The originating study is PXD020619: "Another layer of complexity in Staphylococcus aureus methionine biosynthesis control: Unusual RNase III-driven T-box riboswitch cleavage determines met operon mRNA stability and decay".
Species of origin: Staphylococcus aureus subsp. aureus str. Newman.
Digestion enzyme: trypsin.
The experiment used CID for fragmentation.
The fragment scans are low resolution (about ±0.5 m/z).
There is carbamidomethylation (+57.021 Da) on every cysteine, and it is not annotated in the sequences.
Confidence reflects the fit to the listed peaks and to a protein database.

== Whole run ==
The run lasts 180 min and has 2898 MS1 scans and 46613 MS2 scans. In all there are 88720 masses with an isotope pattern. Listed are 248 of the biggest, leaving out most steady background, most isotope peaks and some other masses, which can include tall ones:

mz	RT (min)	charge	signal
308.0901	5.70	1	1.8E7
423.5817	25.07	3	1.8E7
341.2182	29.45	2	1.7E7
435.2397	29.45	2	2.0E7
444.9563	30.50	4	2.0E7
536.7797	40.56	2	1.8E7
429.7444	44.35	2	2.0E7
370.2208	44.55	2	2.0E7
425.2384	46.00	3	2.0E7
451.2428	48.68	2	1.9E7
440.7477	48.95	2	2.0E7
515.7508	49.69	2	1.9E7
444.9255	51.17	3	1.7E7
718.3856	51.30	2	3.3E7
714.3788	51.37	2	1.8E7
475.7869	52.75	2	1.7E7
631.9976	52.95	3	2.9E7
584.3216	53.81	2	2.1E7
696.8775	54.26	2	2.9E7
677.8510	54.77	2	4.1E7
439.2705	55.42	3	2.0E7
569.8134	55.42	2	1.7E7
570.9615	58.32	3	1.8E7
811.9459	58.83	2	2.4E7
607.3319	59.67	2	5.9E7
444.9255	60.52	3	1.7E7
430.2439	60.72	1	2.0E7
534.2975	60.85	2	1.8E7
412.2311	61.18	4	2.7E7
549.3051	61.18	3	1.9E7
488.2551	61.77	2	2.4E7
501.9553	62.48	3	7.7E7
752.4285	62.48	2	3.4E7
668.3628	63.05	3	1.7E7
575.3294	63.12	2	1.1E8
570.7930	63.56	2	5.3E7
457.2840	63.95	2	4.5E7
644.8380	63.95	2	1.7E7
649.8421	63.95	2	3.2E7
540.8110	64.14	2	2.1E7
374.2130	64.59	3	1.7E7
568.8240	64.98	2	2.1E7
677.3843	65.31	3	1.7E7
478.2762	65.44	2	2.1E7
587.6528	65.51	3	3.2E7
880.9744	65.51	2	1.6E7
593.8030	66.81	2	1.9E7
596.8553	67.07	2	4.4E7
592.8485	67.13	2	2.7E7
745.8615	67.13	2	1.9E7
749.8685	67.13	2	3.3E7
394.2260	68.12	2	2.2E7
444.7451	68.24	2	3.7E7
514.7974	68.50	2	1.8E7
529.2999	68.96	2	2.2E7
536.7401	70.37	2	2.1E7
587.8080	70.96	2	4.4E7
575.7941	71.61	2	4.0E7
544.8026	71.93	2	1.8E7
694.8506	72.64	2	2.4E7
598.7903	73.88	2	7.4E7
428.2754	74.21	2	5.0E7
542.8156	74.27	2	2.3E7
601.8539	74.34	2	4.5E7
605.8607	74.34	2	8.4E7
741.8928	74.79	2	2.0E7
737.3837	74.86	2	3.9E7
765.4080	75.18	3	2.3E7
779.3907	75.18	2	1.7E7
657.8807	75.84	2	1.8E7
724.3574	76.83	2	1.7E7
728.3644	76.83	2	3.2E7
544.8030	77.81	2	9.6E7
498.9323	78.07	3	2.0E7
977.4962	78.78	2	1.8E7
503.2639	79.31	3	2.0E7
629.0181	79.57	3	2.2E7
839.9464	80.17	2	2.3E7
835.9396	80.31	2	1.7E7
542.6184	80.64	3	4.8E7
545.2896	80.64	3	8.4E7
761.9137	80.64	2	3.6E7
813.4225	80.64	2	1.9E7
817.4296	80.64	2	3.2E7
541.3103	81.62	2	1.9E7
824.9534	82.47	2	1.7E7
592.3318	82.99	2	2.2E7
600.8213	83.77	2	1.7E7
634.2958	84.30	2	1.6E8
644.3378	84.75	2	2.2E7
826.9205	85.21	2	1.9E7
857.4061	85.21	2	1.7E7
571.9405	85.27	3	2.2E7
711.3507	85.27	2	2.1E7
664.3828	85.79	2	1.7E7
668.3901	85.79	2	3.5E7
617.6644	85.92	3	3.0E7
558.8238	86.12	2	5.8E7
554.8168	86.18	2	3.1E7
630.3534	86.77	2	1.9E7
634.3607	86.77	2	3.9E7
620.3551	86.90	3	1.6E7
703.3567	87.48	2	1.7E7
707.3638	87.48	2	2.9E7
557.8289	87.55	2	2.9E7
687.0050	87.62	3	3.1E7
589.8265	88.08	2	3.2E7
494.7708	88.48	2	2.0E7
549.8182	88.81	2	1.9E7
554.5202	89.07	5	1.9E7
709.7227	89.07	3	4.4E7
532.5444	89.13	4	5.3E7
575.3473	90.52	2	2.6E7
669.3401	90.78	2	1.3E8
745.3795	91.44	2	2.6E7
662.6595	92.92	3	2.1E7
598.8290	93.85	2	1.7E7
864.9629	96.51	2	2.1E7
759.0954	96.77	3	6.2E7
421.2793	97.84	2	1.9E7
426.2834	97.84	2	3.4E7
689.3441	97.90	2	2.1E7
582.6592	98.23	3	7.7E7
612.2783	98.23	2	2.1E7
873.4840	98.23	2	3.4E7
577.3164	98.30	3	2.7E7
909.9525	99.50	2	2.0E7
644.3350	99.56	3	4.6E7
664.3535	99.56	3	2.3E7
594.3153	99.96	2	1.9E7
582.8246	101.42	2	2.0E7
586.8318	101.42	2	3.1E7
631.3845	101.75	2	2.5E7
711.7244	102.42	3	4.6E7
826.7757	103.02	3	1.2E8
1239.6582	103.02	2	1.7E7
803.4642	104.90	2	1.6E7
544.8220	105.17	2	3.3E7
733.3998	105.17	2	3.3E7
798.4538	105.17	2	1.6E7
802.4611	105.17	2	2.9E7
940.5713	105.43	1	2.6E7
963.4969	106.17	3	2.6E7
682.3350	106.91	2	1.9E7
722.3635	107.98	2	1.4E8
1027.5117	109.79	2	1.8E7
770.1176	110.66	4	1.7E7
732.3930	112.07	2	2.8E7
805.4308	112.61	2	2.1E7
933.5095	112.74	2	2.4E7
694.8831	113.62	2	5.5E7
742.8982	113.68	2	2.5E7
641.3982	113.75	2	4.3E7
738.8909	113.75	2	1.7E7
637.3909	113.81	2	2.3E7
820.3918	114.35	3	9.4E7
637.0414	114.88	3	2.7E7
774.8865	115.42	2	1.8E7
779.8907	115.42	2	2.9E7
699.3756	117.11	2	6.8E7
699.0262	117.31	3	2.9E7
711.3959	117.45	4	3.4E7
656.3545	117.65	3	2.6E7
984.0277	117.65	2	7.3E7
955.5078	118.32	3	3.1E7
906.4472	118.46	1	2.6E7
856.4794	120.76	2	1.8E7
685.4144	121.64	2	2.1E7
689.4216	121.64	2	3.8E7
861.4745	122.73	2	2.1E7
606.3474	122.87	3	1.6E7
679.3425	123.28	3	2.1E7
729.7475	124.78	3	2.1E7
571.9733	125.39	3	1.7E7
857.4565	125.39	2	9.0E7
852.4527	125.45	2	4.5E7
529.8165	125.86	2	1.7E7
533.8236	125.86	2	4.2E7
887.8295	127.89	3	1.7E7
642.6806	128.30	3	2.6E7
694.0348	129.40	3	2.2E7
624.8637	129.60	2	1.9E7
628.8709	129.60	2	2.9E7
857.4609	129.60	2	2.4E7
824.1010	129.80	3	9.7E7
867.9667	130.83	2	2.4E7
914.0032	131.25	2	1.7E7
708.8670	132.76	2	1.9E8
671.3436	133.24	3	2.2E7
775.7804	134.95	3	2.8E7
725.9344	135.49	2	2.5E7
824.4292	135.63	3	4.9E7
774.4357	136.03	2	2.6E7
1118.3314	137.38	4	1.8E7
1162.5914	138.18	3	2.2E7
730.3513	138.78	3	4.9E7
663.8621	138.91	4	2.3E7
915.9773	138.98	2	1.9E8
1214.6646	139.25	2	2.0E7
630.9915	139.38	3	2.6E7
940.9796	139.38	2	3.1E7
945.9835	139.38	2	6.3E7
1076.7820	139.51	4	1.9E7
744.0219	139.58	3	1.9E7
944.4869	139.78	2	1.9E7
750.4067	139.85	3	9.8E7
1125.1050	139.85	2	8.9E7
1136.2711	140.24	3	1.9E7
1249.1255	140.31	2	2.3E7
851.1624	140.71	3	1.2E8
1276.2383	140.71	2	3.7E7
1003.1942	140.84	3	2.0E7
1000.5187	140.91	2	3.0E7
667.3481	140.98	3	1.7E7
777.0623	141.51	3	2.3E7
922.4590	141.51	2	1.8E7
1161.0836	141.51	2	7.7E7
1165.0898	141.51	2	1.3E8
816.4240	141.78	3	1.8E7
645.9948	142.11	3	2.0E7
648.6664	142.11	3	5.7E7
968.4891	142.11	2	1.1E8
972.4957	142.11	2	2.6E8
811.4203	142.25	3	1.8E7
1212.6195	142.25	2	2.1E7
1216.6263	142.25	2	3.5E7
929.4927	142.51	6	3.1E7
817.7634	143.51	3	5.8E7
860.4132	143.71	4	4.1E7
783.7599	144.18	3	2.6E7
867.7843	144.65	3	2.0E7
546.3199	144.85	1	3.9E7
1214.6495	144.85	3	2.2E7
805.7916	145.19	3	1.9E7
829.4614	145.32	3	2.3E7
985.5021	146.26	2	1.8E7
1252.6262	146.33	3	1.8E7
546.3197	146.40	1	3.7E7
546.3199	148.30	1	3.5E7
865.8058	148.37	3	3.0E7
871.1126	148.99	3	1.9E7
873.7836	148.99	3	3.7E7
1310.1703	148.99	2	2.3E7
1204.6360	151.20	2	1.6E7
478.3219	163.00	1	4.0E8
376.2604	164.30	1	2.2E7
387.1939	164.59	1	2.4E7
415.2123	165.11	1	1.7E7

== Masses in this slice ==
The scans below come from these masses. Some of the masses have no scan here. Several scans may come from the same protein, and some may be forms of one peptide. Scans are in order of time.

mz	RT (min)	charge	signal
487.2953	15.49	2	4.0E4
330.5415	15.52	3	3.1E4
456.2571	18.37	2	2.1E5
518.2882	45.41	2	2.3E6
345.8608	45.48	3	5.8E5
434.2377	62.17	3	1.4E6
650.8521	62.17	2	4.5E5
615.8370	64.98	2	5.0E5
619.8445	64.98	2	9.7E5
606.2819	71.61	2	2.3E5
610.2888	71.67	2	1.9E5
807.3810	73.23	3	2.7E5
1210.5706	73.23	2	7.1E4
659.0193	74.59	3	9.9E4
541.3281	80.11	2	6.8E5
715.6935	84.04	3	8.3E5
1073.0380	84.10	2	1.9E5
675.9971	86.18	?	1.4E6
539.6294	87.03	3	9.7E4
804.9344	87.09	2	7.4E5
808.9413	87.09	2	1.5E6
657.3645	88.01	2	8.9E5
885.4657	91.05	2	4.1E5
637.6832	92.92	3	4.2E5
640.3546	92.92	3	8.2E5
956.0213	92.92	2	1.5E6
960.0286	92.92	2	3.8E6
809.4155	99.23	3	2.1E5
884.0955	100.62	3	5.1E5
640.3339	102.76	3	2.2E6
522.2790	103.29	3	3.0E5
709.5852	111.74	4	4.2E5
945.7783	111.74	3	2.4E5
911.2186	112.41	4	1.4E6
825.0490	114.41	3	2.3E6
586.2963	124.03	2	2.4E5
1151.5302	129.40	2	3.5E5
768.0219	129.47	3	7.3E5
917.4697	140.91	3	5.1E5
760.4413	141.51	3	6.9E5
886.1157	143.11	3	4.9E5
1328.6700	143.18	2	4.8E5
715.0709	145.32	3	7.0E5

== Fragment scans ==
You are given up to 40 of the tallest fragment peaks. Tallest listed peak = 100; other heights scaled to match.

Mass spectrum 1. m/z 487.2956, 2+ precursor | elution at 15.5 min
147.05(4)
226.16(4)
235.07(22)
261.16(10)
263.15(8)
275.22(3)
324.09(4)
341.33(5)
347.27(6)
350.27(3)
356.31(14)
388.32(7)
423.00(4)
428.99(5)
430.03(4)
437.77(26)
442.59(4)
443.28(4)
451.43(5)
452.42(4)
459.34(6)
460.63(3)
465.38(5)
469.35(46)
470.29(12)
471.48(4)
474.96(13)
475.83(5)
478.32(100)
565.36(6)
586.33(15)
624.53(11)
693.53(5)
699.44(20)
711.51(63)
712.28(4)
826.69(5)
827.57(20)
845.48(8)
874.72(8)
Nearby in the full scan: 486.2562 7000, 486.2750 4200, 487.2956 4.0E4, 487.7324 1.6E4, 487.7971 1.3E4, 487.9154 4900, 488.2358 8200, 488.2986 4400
Candidates:
- VYSHVLKK	98%
From: CTP synthase (pyrG, A6QIX1)
Assignments: y1 at 147.05, a2 or b4-18^2 at 235.07, b2 at 263.15, y2 at 275.22, b3 at 350.27, y6^2 at 356.31, y3 at 388.32, y7^2 at 437.77, a4 at 459.34, b4-18 at 469.35, b4-18+i at 470.29, parent-18^2 at 478.32, b5 at 586.33, y5 at 624.53, y6-18 at 693.53, b6 at 699.44, y6 at 711.51, b7 at 827.57

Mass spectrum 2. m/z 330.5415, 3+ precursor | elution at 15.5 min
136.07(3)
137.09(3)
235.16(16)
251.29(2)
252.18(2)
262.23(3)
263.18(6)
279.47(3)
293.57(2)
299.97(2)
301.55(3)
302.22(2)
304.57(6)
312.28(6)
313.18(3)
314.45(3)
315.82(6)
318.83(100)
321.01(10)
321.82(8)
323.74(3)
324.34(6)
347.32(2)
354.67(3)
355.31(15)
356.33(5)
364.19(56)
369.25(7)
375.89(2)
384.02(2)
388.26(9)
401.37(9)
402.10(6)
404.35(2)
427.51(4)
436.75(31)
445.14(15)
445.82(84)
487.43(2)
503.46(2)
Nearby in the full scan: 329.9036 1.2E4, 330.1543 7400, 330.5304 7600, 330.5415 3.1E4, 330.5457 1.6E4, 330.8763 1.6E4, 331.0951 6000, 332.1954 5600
Against scan 1, the neutral mass is about 16.03 Da heavier. Shared peaks include scan 1's b2. Shifted by that mass, divided by the ion's charge: that scan's y3 to 404.35, y6^2 to 364.19, y7^2 to 445.82.
Candidates:
- VYSHVLK[+8.0142]K[+8.0142]	98%
From: CTP synthase (pyrG, A6QIX1)
Assignments: immonium Y at 136.07, a2 or b4-18^2 at 235.16, b2 at 263.18, y5^2 at 321.01, y6-18^2 at 355.31, y6^2 at 364.19, y3 at 404.35, y7^2 at 445.82, y4 at 503.46

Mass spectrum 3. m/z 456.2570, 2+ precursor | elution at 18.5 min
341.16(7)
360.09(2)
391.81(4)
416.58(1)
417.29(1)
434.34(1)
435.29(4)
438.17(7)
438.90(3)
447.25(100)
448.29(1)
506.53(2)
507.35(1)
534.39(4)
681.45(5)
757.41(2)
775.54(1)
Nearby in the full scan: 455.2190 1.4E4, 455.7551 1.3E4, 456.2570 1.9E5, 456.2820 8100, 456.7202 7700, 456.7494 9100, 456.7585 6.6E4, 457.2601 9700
Candidates:
- ETFVNR[+10.0083]K[+8.0142]	99%
From: Uncharacterized protein (NWMN_1820, A0A0H3KHI4)
Assignments: y5^2 at 341.16, y6^2 at 391.81, y3 at 435.29, parent-18^2 at 447.25, y4 at 534.39, y5 at 681.45, b6 at 757.41

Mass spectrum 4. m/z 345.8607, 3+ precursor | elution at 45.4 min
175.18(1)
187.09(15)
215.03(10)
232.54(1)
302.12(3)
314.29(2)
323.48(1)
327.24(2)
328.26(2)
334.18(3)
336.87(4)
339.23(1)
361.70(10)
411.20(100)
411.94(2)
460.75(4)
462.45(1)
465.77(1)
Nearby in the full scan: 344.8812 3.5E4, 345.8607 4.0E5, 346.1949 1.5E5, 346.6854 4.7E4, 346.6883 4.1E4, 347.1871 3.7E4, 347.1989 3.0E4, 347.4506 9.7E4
Candidates:
- DVVEEIR[+10.0083]R[+10.0083]	98%
From: Uncharacterized protein (NWMN_1820, A0A0H3KHI4)
Assignments: a2 at 187.09, b2 at 215.03, y5^2 at 361.70, y6^2 at 411.20, y7^2 at 460.75

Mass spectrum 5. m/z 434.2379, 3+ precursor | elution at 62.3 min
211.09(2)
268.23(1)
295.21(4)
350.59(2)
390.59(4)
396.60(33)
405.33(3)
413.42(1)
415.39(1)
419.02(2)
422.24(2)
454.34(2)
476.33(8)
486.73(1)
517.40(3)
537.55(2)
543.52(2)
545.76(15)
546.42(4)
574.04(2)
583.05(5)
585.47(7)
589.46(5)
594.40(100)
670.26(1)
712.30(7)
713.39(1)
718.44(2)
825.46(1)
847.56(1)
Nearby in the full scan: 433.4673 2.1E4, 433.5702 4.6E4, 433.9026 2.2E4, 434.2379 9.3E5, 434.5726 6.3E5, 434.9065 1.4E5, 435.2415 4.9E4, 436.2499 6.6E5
Candidates:
- LPNEEELAHLK[+8.0142]	99%
From: Citrate synthase (citZ, A0A0H3K8Z0)
Assignments: y2 at 268.23, y5^2 at 295.21, y10^3 at 396.60, y3 at 405.33, b4 at 454.34, y4 at 476.33, b9^2 at 517.40, y9^2 at 545.76, y10-18^2 at 585.47, y5 at 589.46, y10^2 at 594.40, b6 at 712.30, b6+i at 713.39, y6 at 718.44, b7 at 825.46

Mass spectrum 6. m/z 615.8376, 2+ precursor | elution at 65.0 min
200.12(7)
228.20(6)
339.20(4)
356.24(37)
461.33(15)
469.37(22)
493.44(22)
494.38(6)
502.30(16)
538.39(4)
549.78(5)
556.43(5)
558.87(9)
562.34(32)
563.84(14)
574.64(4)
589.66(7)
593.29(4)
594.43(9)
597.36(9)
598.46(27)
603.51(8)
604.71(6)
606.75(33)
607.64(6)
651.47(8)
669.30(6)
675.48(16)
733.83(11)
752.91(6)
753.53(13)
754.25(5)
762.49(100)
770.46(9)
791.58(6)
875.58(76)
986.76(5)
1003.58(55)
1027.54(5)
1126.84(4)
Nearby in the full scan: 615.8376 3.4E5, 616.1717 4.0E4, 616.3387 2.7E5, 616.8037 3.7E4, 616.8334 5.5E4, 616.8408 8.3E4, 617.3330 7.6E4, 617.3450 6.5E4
Candidates:
- NLQISLTEQGK	99%
From: HTH-type transcriptional regulator SarZ (sarZ, Q99RP3)
Assignments: a2 at 200.12, b2 at 228.20, b3-17 at 339.20, b3 at 356.24, y4 at 461.33, b4 at 469.37, y9-18^2 at 493.44, y9^2 at 502.30, b5-18 at 538.39, b5 at 556.43, y10^2 at 558.87, y5 at 562.34, parent-18^2 at 606.75, b6-18 at 651.47, y6 at 675.48, b7-17 at 753.53, y7 at 762.49, b7 at 770.46, y8 at 875.58, y9 at 1003.58, b9 at 1027.54

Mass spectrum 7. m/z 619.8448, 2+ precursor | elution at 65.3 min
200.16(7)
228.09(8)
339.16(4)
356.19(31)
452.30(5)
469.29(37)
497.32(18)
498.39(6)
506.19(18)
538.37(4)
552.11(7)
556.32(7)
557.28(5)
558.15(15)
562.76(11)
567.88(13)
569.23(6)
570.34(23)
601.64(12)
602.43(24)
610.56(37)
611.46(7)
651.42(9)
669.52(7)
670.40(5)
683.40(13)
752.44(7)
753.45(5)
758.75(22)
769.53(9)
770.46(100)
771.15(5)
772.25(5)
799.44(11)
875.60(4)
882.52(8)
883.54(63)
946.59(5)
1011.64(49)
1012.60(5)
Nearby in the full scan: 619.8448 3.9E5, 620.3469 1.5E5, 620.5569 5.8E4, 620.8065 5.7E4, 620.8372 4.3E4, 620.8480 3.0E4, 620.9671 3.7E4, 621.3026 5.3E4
Compared with scan 6, this peptide measures about 8.01 Da heavier. Shared peaks include that scan's b2, b3 and b5. Moved by the same mass: scan 6's y5 to 570.34, y6 to 683.40, y7 to 770.46, y8 to 883.54, y9 to 1011.64.
Candidates:
- NLQISLTEQGK[+8.0142]	99%
From: HTH-type transcriptional regulator SarZ (sarZ, Q99RP3)
Assignments: a2 at 200.16, b2 at 228.09, b3-17 at 339.16, b3 at 356.19, y4 or b4 at 469.29, y9-18^2 at 497.32, y9^2 at 506.19, b5-18 at 538.37, b5 at 556.32, y10^2 at 562.76, y5 at 570.34, parent-18^2 at 610.56, b6-18 at 651.42, b6 at 669.52, y6 at 683.40, y7 at 770.46, b8-17 at 882.52, y8 at 883.54, y9 at 1011.64, y9+i at 1012.60

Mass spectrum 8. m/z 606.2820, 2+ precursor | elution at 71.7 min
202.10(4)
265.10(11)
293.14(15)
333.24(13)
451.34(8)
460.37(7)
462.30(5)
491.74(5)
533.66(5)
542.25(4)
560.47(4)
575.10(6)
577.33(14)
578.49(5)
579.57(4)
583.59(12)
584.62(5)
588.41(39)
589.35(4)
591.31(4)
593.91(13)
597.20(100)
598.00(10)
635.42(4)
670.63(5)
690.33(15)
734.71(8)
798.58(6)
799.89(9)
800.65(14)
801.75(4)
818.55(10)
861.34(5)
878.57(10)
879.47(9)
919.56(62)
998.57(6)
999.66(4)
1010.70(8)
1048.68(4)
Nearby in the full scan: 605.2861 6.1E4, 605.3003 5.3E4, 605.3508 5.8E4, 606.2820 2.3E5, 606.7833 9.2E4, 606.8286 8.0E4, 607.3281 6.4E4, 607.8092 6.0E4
Candidates:
- YETQLDEWK	99%
From: CTP synthase (pyrG, A6QIX1)
Assignments: a2 at 265.10, b2 at 293.14, y2 at 333.24, y7-18^2 at 451.34, y7^2 at 460.37, y3 at 462.30, y4 at 577.33, y4+i at 578.49, parent-18^2 at 597.20, b5 at 635.42, y5 at 690.33, y6 at 818.55, b7-18 at 861.34, b7 at 879.47, y7 at 919.56

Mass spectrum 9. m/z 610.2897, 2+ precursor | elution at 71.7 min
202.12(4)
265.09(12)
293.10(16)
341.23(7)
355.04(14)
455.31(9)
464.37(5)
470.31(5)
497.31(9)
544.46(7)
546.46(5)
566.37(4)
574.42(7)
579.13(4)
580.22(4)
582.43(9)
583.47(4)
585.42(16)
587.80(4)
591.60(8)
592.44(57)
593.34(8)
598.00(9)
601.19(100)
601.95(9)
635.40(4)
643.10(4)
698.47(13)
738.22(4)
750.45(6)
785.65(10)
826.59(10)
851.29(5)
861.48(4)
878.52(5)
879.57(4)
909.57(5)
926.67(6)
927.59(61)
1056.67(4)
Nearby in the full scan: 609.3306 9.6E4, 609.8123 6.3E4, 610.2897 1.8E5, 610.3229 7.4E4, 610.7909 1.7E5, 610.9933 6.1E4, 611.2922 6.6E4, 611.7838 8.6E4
Against scan 8, this peptide measures about 8.02 Da heavier. Shared peaks include scan 8's b5. Moved by the same mass: scan 8's y2 to 341.23, y3 to 470.31, y4 to 585.42, y5 to 698.47, y6 to 826.59.
Candidates:
- YETQLDEWK[+8.0142]	99%
From: CTP synthase (pyrG, A6QIX1)
Assignments: a2 at 265.09, b2 or y4^2 at 293.10, y2 at 341.23, y7-18^2 at 455.31, y7^2 at 464.37, y3 at 470.31, y4 at 585.42, parent-18^2 at 601.19, b5 at 635.40, y5 at 698.47, b6 at 750.45, y6 at 826.59, b7-18 at 861.48, y7-18 at 909.57, y7 at 927.59, y8 at 1056.67

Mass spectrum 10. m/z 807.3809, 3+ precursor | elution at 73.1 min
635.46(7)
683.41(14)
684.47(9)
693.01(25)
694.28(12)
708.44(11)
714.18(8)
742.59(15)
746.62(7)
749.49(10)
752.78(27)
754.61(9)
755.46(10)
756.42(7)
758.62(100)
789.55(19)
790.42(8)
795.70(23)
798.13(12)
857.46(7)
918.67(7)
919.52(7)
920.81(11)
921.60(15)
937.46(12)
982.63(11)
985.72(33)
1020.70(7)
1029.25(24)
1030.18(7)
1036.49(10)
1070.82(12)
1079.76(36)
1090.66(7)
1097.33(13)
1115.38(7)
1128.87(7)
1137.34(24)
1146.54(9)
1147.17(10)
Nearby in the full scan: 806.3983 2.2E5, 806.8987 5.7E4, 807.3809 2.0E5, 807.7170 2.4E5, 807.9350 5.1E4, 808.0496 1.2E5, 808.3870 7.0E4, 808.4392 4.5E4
Candidates:
- KVNDLIKEEAEDVKNDESTDE	99%
From: Exodeoxyribonuclease 7 small subunit (xseB, P67460)
Assignments: b11^2 at 635.46, b6 at 683.41, b12^2 at 693.01, b13^2 at 742.59, b20^3 at 758.62, y8 at 937.46, y17^2 at 982.63, b17^2 at 985.72, b18^2 at 1029.25, y9 at 1036.49, b19^2 at 1079.76, y19^2 at 1097.33, b20^2 at 1137.34, y20^2 at 1146.54

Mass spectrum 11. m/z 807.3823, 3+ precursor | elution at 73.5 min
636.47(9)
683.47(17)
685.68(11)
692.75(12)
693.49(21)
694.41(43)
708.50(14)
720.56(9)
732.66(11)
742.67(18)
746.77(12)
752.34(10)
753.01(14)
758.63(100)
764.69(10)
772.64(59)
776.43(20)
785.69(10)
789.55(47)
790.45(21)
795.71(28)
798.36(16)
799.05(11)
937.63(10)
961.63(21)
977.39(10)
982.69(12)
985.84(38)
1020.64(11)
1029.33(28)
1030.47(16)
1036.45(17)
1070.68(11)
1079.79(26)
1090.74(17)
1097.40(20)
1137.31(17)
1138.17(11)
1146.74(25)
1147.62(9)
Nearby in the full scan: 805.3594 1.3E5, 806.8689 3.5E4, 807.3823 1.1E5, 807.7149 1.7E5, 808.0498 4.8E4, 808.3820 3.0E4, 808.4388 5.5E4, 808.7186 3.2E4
Same precursor as scan 10 and at about the same time. The peaks in common include that scan's b17^2, b18^2, b19^2, b20^2, b20^3, y9, y17^2 and y20^2.
Candidates:
- KVNDLIKEEAEDVKNDESTDE	99%
From: Exodeoxyribonuclease 7 small subunit (xseB, P67460)
Assignments: b6 at 683.47, b13^2 at 742.67, b20^3 at 758.63, y17^2 at 982.69, b17^2 at 985.84, b18^2 at 1029.33, y9 at 1036.45, b19^2 at 1079.79, b20^2 at 1137.31, y20^2 at 1146.74

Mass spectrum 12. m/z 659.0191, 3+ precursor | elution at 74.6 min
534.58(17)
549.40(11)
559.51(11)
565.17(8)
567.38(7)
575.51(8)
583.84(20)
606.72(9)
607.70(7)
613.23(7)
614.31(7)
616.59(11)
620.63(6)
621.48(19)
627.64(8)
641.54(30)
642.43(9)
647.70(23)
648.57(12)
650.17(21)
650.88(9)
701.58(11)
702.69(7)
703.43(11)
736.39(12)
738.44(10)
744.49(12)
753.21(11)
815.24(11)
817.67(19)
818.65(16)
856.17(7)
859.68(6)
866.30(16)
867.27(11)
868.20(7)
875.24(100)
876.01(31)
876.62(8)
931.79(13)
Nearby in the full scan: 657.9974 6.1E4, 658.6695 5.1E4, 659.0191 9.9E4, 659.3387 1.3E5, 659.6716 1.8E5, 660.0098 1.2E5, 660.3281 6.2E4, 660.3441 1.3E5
Candidates:
- ILDEVSK[+8.0142]DLNDK[+8.0142]YSPSK[+8.0142]	99%
From: Capsular polysaccharide type 5 biosynthesis protein cap5A (cap5A, P95695)
Assignments: y9^2 at 534.58, y12^2 at 703.43, y13^2 at 753.21, y14^2 at 817.67, y15^2 at 875.24, y16^2 at 931.79

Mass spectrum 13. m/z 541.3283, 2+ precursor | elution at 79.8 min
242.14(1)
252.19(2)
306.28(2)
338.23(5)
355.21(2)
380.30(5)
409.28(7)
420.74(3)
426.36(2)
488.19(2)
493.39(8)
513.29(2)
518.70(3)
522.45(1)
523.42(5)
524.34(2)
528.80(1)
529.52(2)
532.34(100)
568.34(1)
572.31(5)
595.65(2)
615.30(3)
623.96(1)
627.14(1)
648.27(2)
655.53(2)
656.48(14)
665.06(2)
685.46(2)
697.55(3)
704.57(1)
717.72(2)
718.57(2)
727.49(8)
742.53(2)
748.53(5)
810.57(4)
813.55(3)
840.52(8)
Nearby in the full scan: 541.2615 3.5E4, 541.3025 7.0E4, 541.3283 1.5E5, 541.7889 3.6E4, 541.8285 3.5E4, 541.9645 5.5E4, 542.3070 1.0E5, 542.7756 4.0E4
Candidates:
- QLLAYLGAPK[+8.0142]	99%
From: NH(3)-dependent NAD(+) synthetase (nadE, A0A380EL27)
Assignments: y2 at 252.19, y3-17 at 306.28, b3-17 at 338.23, b3 at 355.21, y4 at 380.30, b4-17 at 409.28, y5 at 493.39, parent-18^2 at 532.34, b5-17 at 572.31, y6 at 656.48, b6-17 at 685.46, y7 at 727.49, b7-17 at 742.53, b8-17 at 813.55, y8 at 840.52

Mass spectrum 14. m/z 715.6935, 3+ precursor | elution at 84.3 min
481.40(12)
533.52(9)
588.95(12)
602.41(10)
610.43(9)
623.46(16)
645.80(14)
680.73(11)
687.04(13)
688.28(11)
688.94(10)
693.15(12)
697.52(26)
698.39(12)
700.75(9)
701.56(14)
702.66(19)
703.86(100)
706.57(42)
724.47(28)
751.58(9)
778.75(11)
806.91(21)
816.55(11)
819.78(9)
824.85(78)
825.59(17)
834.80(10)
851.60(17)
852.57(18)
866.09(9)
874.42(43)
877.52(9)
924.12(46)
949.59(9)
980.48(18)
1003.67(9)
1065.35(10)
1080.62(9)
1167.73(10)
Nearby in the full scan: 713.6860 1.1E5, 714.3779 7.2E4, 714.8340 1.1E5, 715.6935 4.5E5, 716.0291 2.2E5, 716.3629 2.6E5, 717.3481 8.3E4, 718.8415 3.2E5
Candidates:
- QGIVVGTDHSAENITGFYTK[+8.0142]	90%
From: NH(3)-dependent NAD(+) synthetase (nadE, A0A380EL27)
Assignments: b11^2 at 533.52, b12-18^2 at 588.95, y5 at 623.46, y6 at 724.47, y15^2 at 824.85, y16^2 at 874.42, y17^2 at 924.12, y18^2 at 980.48, b11 at 1065.35, y9 at 1080.62

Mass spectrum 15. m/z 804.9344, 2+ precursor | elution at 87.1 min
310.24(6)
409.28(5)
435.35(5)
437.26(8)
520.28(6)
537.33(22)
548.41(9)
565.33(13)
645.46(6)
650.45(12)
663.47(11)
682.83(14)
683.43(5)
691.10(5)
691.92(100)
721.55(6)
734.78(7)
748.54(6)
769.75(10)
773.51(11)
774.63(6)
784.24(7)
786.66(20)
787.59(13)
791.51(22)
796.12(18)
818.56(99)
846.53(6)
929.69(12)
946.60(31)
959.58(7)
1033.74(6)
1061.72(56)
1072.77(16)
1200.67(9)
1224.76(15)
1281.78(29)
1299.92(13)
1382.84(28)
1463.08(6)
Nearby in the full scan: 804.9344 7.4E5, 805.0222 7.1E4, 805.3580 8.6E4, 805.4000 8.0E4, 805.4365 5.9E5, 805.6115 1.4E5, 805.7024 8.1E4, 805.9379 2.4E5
Candidates:
- LITGYDQPALGAVYK	99%
From: NH(3)-dependent NAD(+) synthetase (nadE, A0A380EL27)
Assignments: y3 at 409.28, y5 at 537.33, b5 at 548.41, b6-18 at 645.46, y6 at 650.45, b6 at 663.47, y13^2 at 691.92, y7 at 721.55, y14^2 at 748.54, b7-18 at 773.51, b7 at 791.51, parent-18^2 at 796.12, y8 at 818.56, y9-17 at 929.69, y9 at 946.60, b9 at 959.58, y10 at 1061.72, b10 at 1072.77, b12 at 1200.67, y11 at 1224.76, y12 at 1281.78, b13 at 1299.92, y13 at 1382.84

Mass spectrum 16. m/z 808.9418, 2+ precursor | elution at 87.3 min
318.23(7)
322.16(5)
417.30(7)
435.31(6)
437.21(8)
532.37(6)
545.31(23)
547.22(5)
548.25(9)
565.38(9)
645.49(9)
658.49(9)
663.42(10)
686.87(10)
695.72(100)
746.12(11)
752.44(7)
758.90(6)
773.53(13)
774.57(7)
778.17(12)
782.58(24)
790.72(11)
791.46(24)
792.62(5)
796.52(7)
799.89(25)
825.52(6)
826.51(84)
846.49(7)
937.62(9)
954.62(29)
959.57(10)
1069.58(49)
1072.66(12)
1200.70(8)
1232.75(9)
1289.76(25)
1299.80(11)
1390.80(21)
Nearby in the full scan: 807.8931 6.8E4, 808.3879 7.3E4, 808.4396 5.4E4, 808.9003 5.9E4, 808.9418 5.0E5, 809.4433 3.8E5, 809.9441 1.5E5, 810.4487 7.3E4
Against scan 15, this peptide measures about 8.01 Da heavier. Shared peaks include scan 15's b5, b6, b7, b9, b10, b12 and b13. Moved by the same mass: scan 15's y3 to 417.30, y5 to 545.31, y6 to 658.49, y8 to 826.51, y9 to 954.62.
Candidates:
- LITGYDQPALGAVYK[+8.0142]	99%
From: NH(3)-dependent NAD(+) synthetase (nadE, A0A380EL27)
Assignments: y2 at 318.23, y3 at 417.30, y5 at 545.31, b5 at 548.25, b6-18 or y12^2 at 645.49, y6 at 658.49, b6 at 663.42, y13^2 at 695.72, y14^2 at 752.44, b7-18 at 773.53, b7 at 791.46, b7+i at 792.62, parent-18^2 at 799.89, y8 at 826.51, y9-17 at 937.62, y9 at 954.62, b9 at 959.57, y10 at 1069.58, b10 at 1072.66, b12 at 1200.70, y11 at 1232.75, y12 at 1289.76, b13 at 1299.80, y13 at 1390.80

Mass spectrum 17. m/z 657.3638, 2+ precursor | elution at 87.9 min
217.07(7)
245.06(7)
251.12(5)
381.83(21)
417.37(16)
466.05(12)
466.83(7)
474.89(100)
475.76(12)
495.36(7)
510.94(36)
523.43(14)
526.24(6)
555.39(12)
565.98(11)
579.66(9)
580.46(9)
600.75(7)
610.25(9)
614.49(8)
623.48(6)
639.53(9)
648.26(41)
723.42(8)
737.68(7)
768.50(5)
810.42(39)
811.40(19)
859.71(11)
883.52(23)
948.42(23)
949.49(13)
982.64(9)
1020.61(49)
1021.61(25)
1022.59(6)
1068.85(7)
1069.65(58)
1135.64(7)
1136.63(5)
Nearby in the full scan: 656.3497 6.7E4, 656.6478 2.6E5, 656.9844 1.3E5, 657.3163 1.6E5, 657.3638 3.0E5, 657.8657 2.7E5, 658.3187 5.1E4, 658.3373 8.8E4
Candidates:
- IMSVDNVSILSK[+8.0142]	99%
From: Capsular polysaccharide type 5 biosynthesis protein cap5A (cap5A, P95695)
Assignments: a2 at 217.07, b2 at 245.06, y10-18^2 at 526.24, y5 at 555.39, y11^2 at 600.75, parent-18^2 at 648.26, y7 at 768.50, y8 at 883.52, y9 at 982.64, y10 at 1069.65

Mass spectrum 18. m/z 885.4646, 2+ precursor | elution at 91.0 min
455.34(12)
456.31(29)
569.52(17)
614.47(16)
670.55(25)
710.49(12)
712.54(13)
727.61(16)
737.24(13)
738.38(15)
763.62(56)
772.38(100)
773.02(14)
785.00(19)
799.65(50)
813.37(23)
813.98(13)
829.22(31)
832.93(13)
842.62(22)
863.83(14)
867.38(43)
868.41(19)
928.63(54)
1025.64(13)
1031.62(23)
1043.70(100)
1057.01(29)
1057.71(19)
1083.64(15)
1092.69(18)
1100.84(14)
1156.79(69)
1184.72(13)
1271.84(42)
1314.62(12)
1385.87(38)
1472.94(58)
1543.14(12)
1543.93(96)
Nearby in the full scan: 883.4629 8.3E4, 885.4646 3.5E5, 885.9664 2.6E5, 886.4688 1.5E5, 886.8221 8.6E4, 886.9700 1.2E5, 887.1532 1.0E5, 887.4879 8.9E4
Candidates:
- IIASNDLDEETITSLK[+8.0142]	99%
From: NH(3)-dependent NAD(+) synthetase (nadE, A0A380EL27)
Assignments: y4 at 456.31, y5 at 569.52, b6 at 614.47, y6 at 670.55, b7-17 at 710.49, b7 at 727.61, y13^2 at 737.24, y14^2 at 772.38, y7 at 799.65, y15^2 at 829.22, b8 at 842.62, y8 at 928.63, y9-18 at 1025.64, y9 at 1043.70, b10-17 at 1083.64, y10 at 1156.79, b11-17 at 1184.72, y11 at 1271.84, y12 at 1385.87, y13 at 1472.94, y14 at 1543.93

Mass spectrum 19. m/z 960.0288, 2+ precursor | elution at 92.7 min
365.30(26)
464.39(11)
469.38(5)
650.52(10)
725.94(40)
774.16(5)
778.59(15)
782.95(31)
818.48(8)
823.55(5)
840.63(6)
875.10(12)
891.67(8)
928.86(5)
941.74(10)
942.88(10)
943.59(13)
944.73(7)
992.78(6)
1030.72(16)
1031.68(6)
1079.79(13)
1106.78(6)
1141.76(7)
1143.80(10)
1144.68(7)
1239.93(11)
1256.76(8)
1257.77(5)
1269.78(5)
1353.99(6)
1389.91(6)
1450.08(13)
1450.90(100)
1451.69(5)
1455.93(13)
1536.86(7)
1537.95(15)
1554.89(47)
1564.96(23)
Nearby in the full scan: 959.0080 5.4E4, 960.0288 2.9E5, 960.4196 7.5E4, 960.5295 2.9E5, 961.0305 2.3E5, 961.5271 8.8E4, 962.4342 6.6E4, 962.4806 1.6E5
Candidates:
- GIIANPNCSTIQSVVPLK[+8.0142]	99%
From: Aspartate-semialdehyde dehydrogenase (asd, A0A0H3KGC8)
Assignments: y3 at 365.30, y4 at 464.39, b5 at 469.38, y6 at 650.52, y13^2 at 725.94, y14-18^2 at 774.16, y7 at 778.59, y14^2 at 782.95, y15^2 at 818.48, b8-17 at 823.55, b8 at 840.63, y16^2 at 875.10, y8 at 891.67, y9 at 992.78, y10 at 1079.79, b11 at 1141.76, y11 at 1239.93, b12 at 1269.78, y12 at 1353.99, y13 at 1450.90, b14 at 1455.93, b15-18 at 1536.86, b15-17 at 1537.95, b15 at 1554.89, y14 at 1564.96

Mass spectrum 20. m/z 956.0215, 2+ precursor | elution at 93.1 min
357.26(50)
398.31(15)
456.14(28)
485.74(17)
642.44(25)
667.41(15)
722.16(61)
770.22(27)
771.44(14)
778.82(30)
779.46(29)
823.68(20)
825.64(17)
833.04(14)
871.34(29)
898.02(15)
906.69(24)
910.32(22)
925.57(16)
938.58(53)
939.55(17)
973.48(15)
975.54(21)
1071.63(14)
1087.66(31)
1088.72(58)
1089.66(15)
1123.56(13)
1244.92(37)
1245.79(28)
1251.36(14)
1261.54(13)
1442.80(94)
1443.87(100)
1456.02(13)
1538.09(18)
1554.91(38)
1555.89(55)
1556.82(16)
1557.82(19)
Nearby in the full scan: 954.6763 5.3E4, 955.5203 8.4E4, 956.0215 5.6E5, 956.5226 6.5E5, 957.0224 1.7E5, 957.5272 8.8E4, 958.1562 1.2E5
Against scan 19, the neutral mass is about 8.01 Da lighter. Recurring here: scan 19's b15. Moved by the same mass: that scan's y3 to 357.26, y4 to 456.14, y6 to 642.44, y10 to 1071.63, y13 to 1442.80.
Candidates:
- GIIANPNCSTIQSVVPLK	90%
From: Aspartate-semialdehyde dehydrogenase (asd, A0A0H3KGC8)
Assignments: y3 at 357.26, y4 at 456.14, y6 at 642.44, y13^2 at 722.16, y14^2 at 778.82, y16^2 at 871.34, b9-17 at 910.32, y10 at 1071.63, b11-18 at 1123.56, y13 at 1442.80, y13+i at 1443.87, b15 at 1554.91

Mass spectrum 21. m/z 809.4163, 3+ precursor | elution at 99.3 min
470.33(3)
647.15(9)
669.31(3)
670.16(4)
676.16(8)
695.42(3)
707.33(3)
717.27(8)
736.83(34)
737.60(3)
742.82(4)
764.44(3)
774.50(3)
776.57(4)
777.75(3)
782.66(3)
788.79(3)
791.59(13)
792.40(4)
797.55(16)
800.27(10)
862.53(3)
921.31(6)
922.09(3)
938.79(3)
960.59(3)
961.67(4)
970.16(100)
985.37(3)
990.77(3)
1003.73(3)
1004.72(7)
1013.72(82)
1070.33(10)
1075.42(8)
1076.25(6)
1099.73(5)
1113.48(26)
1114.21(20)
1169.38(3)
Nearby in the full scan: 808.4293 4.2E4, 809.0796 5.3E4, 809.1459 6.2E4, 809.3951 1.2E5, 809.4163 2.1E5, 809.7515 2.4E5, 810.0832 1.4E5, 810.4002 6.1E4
Candidates:
- VTSISPGMVDTAITAAYNPTDR[+10.0083]K[+8.0142]	90%
From: NAD-dependent epimerase/dehydratase (NWMN_2375, A0A0H3KAF8)
Assignments: b5-18 at 470.33, y18^3 at 647.15, y21-18^3 at 736.83, y18^2 at 970.16, y19^2 at 1013.72, y20^2 at 1070.33, y21^2 at 1113.48

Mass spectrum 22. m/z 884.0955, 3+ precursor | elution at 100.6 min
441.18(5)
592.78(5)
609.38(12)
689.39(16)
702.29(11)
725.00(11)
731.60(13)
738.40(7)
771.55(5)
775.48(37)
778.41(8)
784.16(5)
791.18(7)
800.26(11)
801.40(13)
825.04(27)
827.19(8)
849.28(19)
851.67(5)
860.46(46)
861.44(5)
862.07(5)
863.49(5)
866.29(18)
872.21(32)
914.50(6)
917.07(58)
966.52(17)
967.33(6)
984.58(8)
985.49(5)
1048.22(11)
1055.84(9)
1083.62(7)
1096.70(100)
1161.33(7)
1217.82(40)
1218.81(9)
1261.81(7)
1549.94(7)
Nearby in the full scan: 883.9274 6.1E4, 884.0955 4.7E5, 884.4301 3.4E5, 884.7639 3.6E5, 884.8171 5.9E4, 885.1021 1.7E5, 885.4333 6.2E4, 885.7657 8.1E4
Candidates:
- QSNEPYVLAVTACPTGIAHTYMAR	99%
From: Fructose specific permease (fruA, A0A0H3K6P9)
Assignments: b4-18 at 441.18, y11^2 at 609.38, y12^2 at 689.39, b6-17 at 702.29, y13^2 at 725.00, y20^3 at 731.60, y14^2 at 775.48, y6 at 778.41, b7-18 at 800.26, b7-17 at 801.40, y15^2 at 825.04, y7 at 849.28, y16-18^2 at 851.67, y16^2 at 860.46, b8-17 at 914.50, y17^2 at 917.07, y18^2 at 966.52, b9-18 at 984.58, y19^2 at 1048.22, b20^2 at 1055.84, b10-18 at 1083.62, y20^2 at 1096.70, y21^2 at 1161.33, y11 at 1217.82, y11+i at 1218.81, y23^2 at 1261.81, y14 at 1549.94

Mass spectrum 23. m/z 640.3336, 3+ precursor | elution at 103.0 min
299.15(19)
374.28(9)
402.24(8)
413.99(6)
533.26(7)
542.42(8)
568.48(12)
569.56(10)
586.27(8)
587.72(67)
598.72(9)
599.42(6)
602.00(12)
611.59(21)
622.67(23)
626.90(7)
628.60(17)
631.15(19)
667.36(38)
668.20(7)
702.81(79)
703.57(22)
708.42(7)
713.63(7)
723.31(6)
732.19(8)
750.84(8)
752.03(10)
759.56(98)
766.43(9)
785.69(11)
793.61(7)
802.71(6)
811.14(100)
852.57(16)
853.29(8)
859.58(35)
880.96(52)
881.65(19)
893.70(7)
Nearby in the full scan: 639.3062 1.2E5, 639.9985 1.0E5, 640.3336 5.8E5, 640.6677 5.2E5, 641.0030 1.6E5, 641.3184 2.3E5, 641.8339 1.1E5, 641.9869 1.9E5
Candidates:
- SAGWIAHILEQYK[+8.0142]DNR[+10.0083]	99%
From: Citrate synthase (citZ, A0A0H3K8Z0)
Assignments: y2 at 299.15, a4 at 374.28, b4 at 402.24, y8^2 at 542.42, b6 at 586.27, y14^3 at 587.72, y9^2 at 598.72, y15^3 at 611.59, y10^2 at 667.36, y11^2 at 702.81, b7 at 723.31, y12^2 at 759.56, b14^2 at 811.14, y13^2 at 852.57, y14^2 at 880.96

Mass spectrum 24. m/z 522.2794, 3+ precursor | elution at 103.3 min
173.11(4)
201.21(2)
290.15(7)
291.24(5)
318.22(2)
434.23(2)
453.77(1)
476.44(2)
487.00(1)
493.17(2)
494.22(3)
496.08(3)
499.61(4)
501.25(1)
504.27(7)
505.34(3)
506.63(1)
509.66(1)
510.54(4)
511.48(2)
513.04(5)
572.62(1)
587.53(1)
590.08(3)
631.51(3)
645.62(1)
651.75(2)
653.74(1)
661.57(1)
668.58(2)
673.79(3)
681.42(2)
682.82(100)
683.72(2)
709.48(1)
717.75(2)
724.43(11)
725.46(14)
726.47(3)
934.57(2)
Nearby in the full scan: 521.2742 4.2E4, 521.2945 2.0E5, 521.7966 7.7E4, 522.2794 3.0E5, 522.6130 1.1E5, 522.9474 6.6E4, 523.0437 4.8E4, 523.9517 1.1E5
Candidates: no confident match

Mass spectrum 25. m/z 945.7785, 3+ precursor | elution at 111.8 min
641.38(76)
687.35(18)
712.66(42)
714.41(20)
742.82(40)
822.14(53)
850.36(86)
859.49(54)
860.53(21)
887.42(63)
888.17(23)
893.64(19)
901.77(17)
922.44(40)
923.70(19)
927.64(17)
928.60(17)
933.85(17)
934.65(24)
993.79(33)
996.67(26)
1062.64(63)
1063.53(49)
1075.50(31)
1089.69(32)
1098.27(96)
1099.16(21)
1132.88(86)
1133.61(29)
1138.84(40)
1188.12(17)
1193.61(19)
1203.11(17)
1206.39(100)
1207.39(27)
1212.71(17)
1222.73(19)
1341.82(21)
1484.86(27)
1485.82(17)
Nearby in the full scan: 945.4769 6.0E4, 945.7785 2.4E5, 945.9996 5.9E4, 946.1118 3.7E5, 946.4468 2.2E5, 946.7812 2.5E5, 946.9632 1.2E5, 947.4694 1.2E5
Candidates:
- ASEHFDYVLMSAGGGTSEHFAPLFEK[+8.0142]	99%
From: Aspartate-semialdehyde dehydrogenase (asd, A0A0H3KGC8)
Assignments: y5 at 641.38, b6 at 687.35, y6 at 712.66, y13^2 at 714.41, y14^2 at 742.82, y16^2 at 822.14, b7 or y23^3 at 850.36, y7 at 859.49, y7+i at 860.53, y17^2 at 887.42, y25^3 at 922.44, y19^2 at 993.79, y8 at 996.67, b9 or b20^2 at 1062.64, y20^2 at 1075.50, b21^2 at 1098.27, y21^2 at 1132.88, b10 at 1193.61, b23^2 at 1203.11, y22^2 at 1206.39, y10 at 1212.71, y14 at 1484.86, y14+i at 1485.82

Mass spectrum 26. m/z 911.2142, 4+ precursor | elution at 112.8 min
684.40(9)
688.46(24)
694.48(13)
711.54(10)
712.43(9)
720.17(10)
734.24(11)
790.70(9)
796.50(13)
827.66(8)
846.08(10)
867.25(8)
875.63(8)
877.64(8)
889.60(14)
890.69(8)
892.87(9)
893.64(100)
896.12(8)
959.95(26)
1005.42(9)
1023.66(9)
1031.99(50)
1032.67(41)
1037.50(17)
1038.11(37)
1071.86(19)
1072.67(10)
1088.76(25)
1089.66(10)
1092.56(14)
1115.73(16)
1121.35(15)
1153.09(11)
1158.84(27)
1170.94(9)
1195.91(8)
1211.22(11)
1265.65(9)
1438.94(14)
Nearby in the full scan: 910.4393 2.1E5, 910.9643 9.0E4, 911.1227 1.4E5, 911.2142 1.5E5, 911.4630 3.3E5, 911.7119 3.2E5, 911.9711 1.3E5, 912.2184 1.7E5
Candidates:
- APEAYPHPIYNNVLPHIDVFLENGYTK[+8.0142]EEQK[+8.0142]	75%
From: Aspartate-semialdehyde dehydrogenase (asd, A0A0H3KGC8), if the peptide is right
Assignments: b12^2 at 684.40, y17^3 at 688.46, b14^2 at 790.70, y22^3 at 889.60, y25^3 at 1005.42, y17^2 at 1031.99, y18^2 at 1088.76, y28^3 at 1115.73, y29^3 at 1158.84, b22^2 at 1265.65, y24^2 at 1438.94

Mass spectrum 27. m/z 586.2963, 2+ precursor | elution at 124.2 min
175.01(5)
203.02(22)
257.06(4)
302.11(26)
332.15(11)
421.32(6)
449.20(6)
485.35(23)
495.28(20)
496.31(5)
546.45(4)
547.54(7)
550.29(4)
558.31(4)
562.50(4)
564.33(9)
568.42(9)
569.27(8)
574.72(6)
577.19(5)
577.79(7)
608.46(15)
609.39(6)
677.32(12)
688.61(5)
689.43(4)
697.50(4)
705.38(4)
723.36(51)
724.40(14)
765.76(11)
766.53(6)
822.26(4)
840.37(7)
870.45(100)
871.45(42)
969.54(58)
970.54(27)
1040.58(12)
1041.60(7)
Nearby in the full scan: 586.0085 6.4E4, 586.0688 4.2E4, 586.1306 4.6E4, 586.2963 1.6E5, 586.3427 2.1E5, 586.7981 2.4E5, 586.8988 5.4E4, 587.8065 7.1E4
Candidates:
- MAVFDLYFR[+10.0083]	99%
From: Nicotinate phosphoribosyltransferase (nadC, A0A0H3K9A0)
Assignments: a2 at 175.01, b2 at 203.02, b3 at 302.11, y2 at 332.15, a4 at 421.32, b4 at 449.20, y7^2 at 485.35, y3 at 495.28, y3+i at 496.31, b5 at 564.33, y4 at 608.46, y4+i at 609.39, b6 at 677.32, y5-18 at 705.38, y5 at 723.36, y5+i at 724.40, b7-18 at 822.26, b7 at 840.37, y6 at 870.45, y6+i at 871.45, y7 at 969.54, y7+i at 970.54, y8 at 1040.58, y8+i at 1041.60

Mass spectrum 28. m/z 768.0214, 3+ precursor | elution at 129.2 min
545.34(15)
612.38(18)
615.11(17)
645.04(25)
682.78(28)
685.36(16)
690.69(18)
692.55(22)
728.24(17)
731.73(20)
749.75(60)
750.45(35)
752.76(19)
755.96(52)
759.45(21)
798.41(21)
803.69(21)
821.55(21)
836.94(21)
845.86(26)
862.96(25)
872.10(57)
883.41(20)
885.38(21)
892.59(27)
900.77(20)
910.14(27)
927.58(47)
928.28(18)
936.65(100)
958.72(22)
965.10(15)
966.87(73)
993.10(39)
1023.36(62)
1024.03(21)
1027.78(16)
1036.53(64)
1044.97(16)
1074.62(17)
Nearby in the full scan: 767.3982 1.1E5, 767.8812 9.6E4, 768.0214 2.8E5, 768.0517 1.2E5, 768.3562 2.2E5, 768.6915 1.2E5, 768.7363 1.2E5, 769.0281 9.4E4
Candidates:
- DDSLENTFHVWCTSDNLLK[+8.0142]	99%
From: Aspartate-semialdehyde dehydrogenase (asd, A0A0H3KGC8)
Assignments: b12^2 at 752.76, y7 at 798.41, b13^2 at 803.69, y14^2 at 872.10, y15^2 at 936.65, y16^2 at 993.10, y17^2 at 1036.53, b18^2 at 1074.62

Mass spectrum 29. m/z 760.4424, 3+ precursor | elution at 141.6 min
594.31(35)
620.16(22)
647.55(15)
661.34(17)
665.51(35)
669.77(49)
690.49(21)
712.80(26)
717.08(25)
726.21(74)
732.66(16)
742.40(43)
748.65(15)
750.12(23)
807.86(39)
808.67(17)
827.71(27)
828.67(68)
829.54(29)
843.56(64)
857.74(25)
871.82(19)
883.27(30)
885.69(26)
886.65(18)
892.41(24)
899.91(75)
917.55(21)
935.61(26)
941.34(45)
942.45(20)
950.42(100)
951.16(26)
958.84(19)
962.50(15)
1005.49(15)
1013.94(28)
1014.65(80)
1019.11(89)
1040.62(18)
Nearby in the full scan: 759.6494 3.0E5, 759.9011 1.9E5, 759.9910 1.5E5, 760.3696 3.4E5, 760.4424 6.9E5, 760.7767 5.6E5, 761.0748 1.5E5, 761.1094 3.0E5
Candidates:
- K[+8.0142]K[+8.0142]LEPQDIAEAVLYALTQPK[+8.0142]	99%
From: NAD-dependent epimerase/dehydratase (NWMN_2375, A0A0H3KAF8)
Assignments: y5 at 594.31, y6 at 665.51, b12^2 at 669.77, y13^2 at 712.80, b14^2 at 807.86, y7 at 828.67, y7+i at 829.54, b15^2 at 843.56, y16^2 at 883.27, b16^2 at 899.91, y8 at 941.34, y8+i at 942.45, b17^2 at 950.42, b18^2 at 1014.65, y9 at 1040.62

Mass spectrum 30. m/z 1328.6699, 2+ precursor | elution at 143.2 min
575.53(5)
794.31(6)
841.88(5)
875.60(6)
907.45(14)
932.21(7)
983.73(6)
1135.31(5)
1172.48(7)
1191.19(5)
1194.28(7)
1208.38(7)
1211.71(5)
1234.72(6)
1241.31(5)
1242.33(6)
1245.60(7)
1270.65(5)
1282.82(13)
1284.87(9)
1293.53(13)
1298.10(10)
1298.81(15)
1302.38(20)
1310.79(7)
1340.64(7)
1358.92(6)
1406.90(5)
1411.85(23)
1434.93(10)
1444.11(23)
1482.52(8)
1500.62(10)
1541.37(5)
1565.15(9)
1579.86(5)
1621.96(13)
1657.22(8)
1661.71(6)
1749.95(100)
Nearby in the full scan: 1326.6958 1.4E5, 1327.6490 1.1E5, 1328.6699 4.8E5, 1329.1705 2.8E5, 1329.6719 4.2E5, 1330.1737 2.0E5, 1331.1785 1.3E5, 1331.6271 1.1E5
Candidates:
- DADSLYEIPLQLSQQNMDDIVIK[+8.0142]	90%
From: CTP synthase (pyrG, A6QIX1)
Assignments: b7 at 794.31, y15^2 at 875.60, b8 at 907.45, y16^2 at 932.21, y10 at 1211.71, b11 at 1245.60, y11 at 1298.81, b12-18 at 1340.64, y12 at 1411.85, y15 at 1749.95

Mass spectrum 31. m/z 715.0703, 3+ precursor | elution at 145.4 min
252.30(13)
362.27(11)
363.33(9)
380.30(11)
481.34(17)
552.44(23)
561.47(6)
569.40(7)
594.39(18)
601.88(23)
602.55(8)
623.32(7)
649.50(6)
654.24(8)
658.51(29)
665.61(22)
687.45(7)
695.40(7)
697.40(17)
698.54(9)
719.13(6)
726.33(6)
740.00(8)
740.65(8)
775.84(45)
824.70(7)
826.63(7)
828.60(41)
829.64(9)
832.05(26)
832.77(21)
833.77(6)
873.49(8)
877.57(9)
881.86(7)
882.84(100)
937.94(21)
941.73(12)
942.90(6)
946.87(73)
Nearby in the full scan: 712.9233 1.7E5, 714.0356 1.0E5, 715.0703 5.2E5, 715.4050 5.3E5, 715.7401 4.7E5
Compared with scan 29, this peptide measures about 136.12 Da lighter. Recurring here: that scan's y5, y6, y7 and y8. Moved by the same mass, divided by the ion's charge: that scan's b12^2 to 601.88 (b11^2 here), b14^2 to 740.00 (b13^2 here), b15^2 to 775.84 (b14^2 here), b16^2 to 832.05 (b15^2 here), b17^2 to 882.84 (b16^2 here).
Candidates:
- K[+8.0142]LEPQDIAEAVLYALTQPK[+8.0142]	99%
From: NAD-dependent epimerase/dehydratase (NWMN_2375, A0A0H3KAF8)
Assignments: y2 at 252.30, b3-17 or y3-18 at 362.27, y3 at 380.30, y4 at 481.34, b10^2 at 552.44, y5 at 594.39, b11^2 at 601.88, b12-18^2 at 649.50, b12^2 at 658.51, y6 at 665.61, b13^2 at 740.00, b14^2 at 775.84, y7 at 828.60, y7+i at 829.64, b15^2 at 832.05, b16^2 at 882.84, y8 at 941.73, y8+i at 942.90, b17^2 at 946.87

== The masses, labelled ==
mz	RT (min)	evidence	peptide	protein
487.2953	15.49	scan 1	VYSHVLKK	pyrG
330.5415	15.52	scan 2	VYSHVLK[+8.0142]K[+8.0142]	pyrG
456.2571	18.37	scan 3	ETFVNR[+10.0083]K[+8.0142]	Uncharacterized protein (A0A0H3KHI4)
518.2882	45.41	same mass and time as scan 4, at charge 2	DVVEEIR[+10.0083]R[+10.0083]	Uncharacterized protein (A0A0H3KHI4)
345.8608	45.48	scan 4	DVVEEIR[+10.0083]R[+10.0083]	Uncharacterized protein (A0A0H3KHI4)
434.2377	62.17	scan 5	LPNEEELAHLK[+8.0142]	citZ
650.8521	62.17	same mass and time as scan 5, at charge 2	LPNEEELAHLK[+8.0142]	citZ
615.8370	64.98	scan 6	NLQISLTEQGK	sarZ
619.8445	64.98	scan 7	NLQISLTEQGK[+8.0142]	sarZ
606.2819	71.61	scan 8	YETQLDEWK	pyrG
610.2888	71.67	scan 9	YETQLDEWK[+8.0142]	pyrG
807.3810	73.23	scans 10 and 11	KVNDLIKEEAEDVKNDESTDE	xseB
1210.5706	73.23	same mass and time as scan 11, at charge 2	KVNDLIKEEAEDVKNDESTDE	xseB
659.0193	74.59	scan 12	ILDEVSK[+8.0142]DLNDK[+8.0142]YSPSK[+8.0142]	cap5A
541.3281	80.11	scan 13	QLLAYLGAPK[+8.0142]	nadE
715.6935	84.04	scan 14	QGIVVGTDHSAENITGFYTK[+8.0142]	nadE
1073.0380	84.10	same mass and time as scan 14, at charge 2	QGIVVGTDHSAENITGFYTK[+8.0142]	nadE
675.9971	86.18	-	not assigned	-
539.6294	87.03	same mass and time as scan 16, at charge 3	LITGYDQPALGAVYK[+8.0142]	nadE
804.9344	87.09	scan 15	LITGYDQPALGAVYK	nadE
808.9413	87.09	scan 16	LITGYDQPALGAVYK[+8.0142]	nadE
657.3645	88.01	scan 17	IMSVDNVSILSK[+8.0142]	cap5A
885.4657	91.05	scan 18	IIASNDLDEETITSLK[+8.0142]	nadE
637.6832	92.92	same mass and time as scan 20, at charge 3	GIIANPNCSTIQSVVPLK	asd
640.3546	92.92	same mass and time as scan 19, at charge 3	GIIANPNCSTIQSVVPLK[+8.0142]	asd
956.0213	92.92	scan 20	GIIANPNCSTIQSVVPLK	asd
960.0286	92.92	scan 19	GIIANPNCSTIQSVVPLK[+8.0142]	asd
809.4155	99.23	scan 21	VTSISPGMVDTAITAAYNPTDR[+10.0083]K[+8.0142]	NAD-dependent epimerase/dehydratase (A0A0H3KAF8)
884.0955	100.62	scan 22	QSNEPYVLAVTACPTGIAHTYMAR	fruA
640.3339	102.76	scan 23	SAGWIAHILEQYK[+8.0142]DNR[+10.0083]	citZ
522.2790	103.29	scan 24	not assigned	-
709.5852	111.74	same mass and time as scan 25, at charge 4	ASEHFDYVLMSAGGGTSEHFAPLFEK[+8.0142]	asd
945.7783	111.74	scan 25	ASEHFDYVLMSAGGGTSEHFAPLFEK[+8.0142]	asd
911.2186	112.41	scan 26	APEAYPHPIYNNVLPHIDVFLENGYTK[+8.0142]EEQK[+8.0142] (uncertain)	asd, if the peptide is right
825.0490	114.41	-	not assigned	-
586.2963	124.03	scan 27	MAVFDLYFR[+10.0083]	nadC
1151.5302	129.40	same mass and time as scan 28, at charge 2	DDSLENTFHVWCTSDNLLK[+8.0142]	asd
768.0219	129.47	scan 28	DDSLENTFHVWCTSDNLLK[+8.0142]	asd
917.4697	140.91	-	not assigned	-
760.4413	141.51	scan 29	K[+8.0142]K[+8.0142]LEPQDIAEAVLYALTQPK[+8.0142]	NAD-dependent epimerase/dehydratase (A0A0H3KAF8)
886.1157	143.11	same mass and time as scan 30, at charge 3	DADSLYEIPLQLSQQNMDDIVIK[+8.0142]	pyrG
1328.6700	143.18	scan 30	DADSLYEIPLQLSQQNMDDIVIK[+8.0142]	pyrG
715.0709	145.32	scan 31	K[+8.0142]LEPQDIAEAVLYALTQPK[+8.0142]	NAD-dependent epimerase/dehydratase (A0A0H3KAF8)

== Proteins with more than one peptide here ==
- Scans 1, 2, 8, 9 and 30: 3 peptides of CTP synthase (pyrG, A6QIX1). These scans cover residues 94-101, 241-263 and 271-279 of its 536 residues.
- Scans 3 and 4: 2 peptides of Uncharacterized protein (NWMN_1820, A0A0H3KHI4). These scans cover residues 61-68 and 82-88 of its 91 residues.
- Scans 5 and 23: 2 peptides of Citrate synthase (citZ, A0A0H3K8Z0). These scans cover residues 54-64 and 335-350 of its 373 residues.
- Scans 12 and 17: 2 peptides of Capsular polysaccharide type 5 biosynthesis protein cap5A (cap5A, P95695). These scans cover residues 86-102 and 148-159 of its 222 residues.
- Scans 13, 14, 15, 16 and 18: 4 peptides of NH(3)-dependent NAD(+) synthetase (nadE, A0A380EL27). These scans cover residues 188-203, 218-232, 541-560 and 581-590 of its 661 residues.
- Scans 19, 20, 25 and 28: 3 peptides of Aspartate-semialdehyde dehydrogenase (asd, A0A0H3KGC8). These scans cover residues 61-86, 119-136 and 291-309 of its 329 residues. Scan 26 may belong here too.
- Scans 21, 29 and 31: 3 peptides of NAD-dependent epimerase/dehydratase (NWMN_2375, A0A0H3KAF8). These scans cover residues 178-219 of its 231 residues.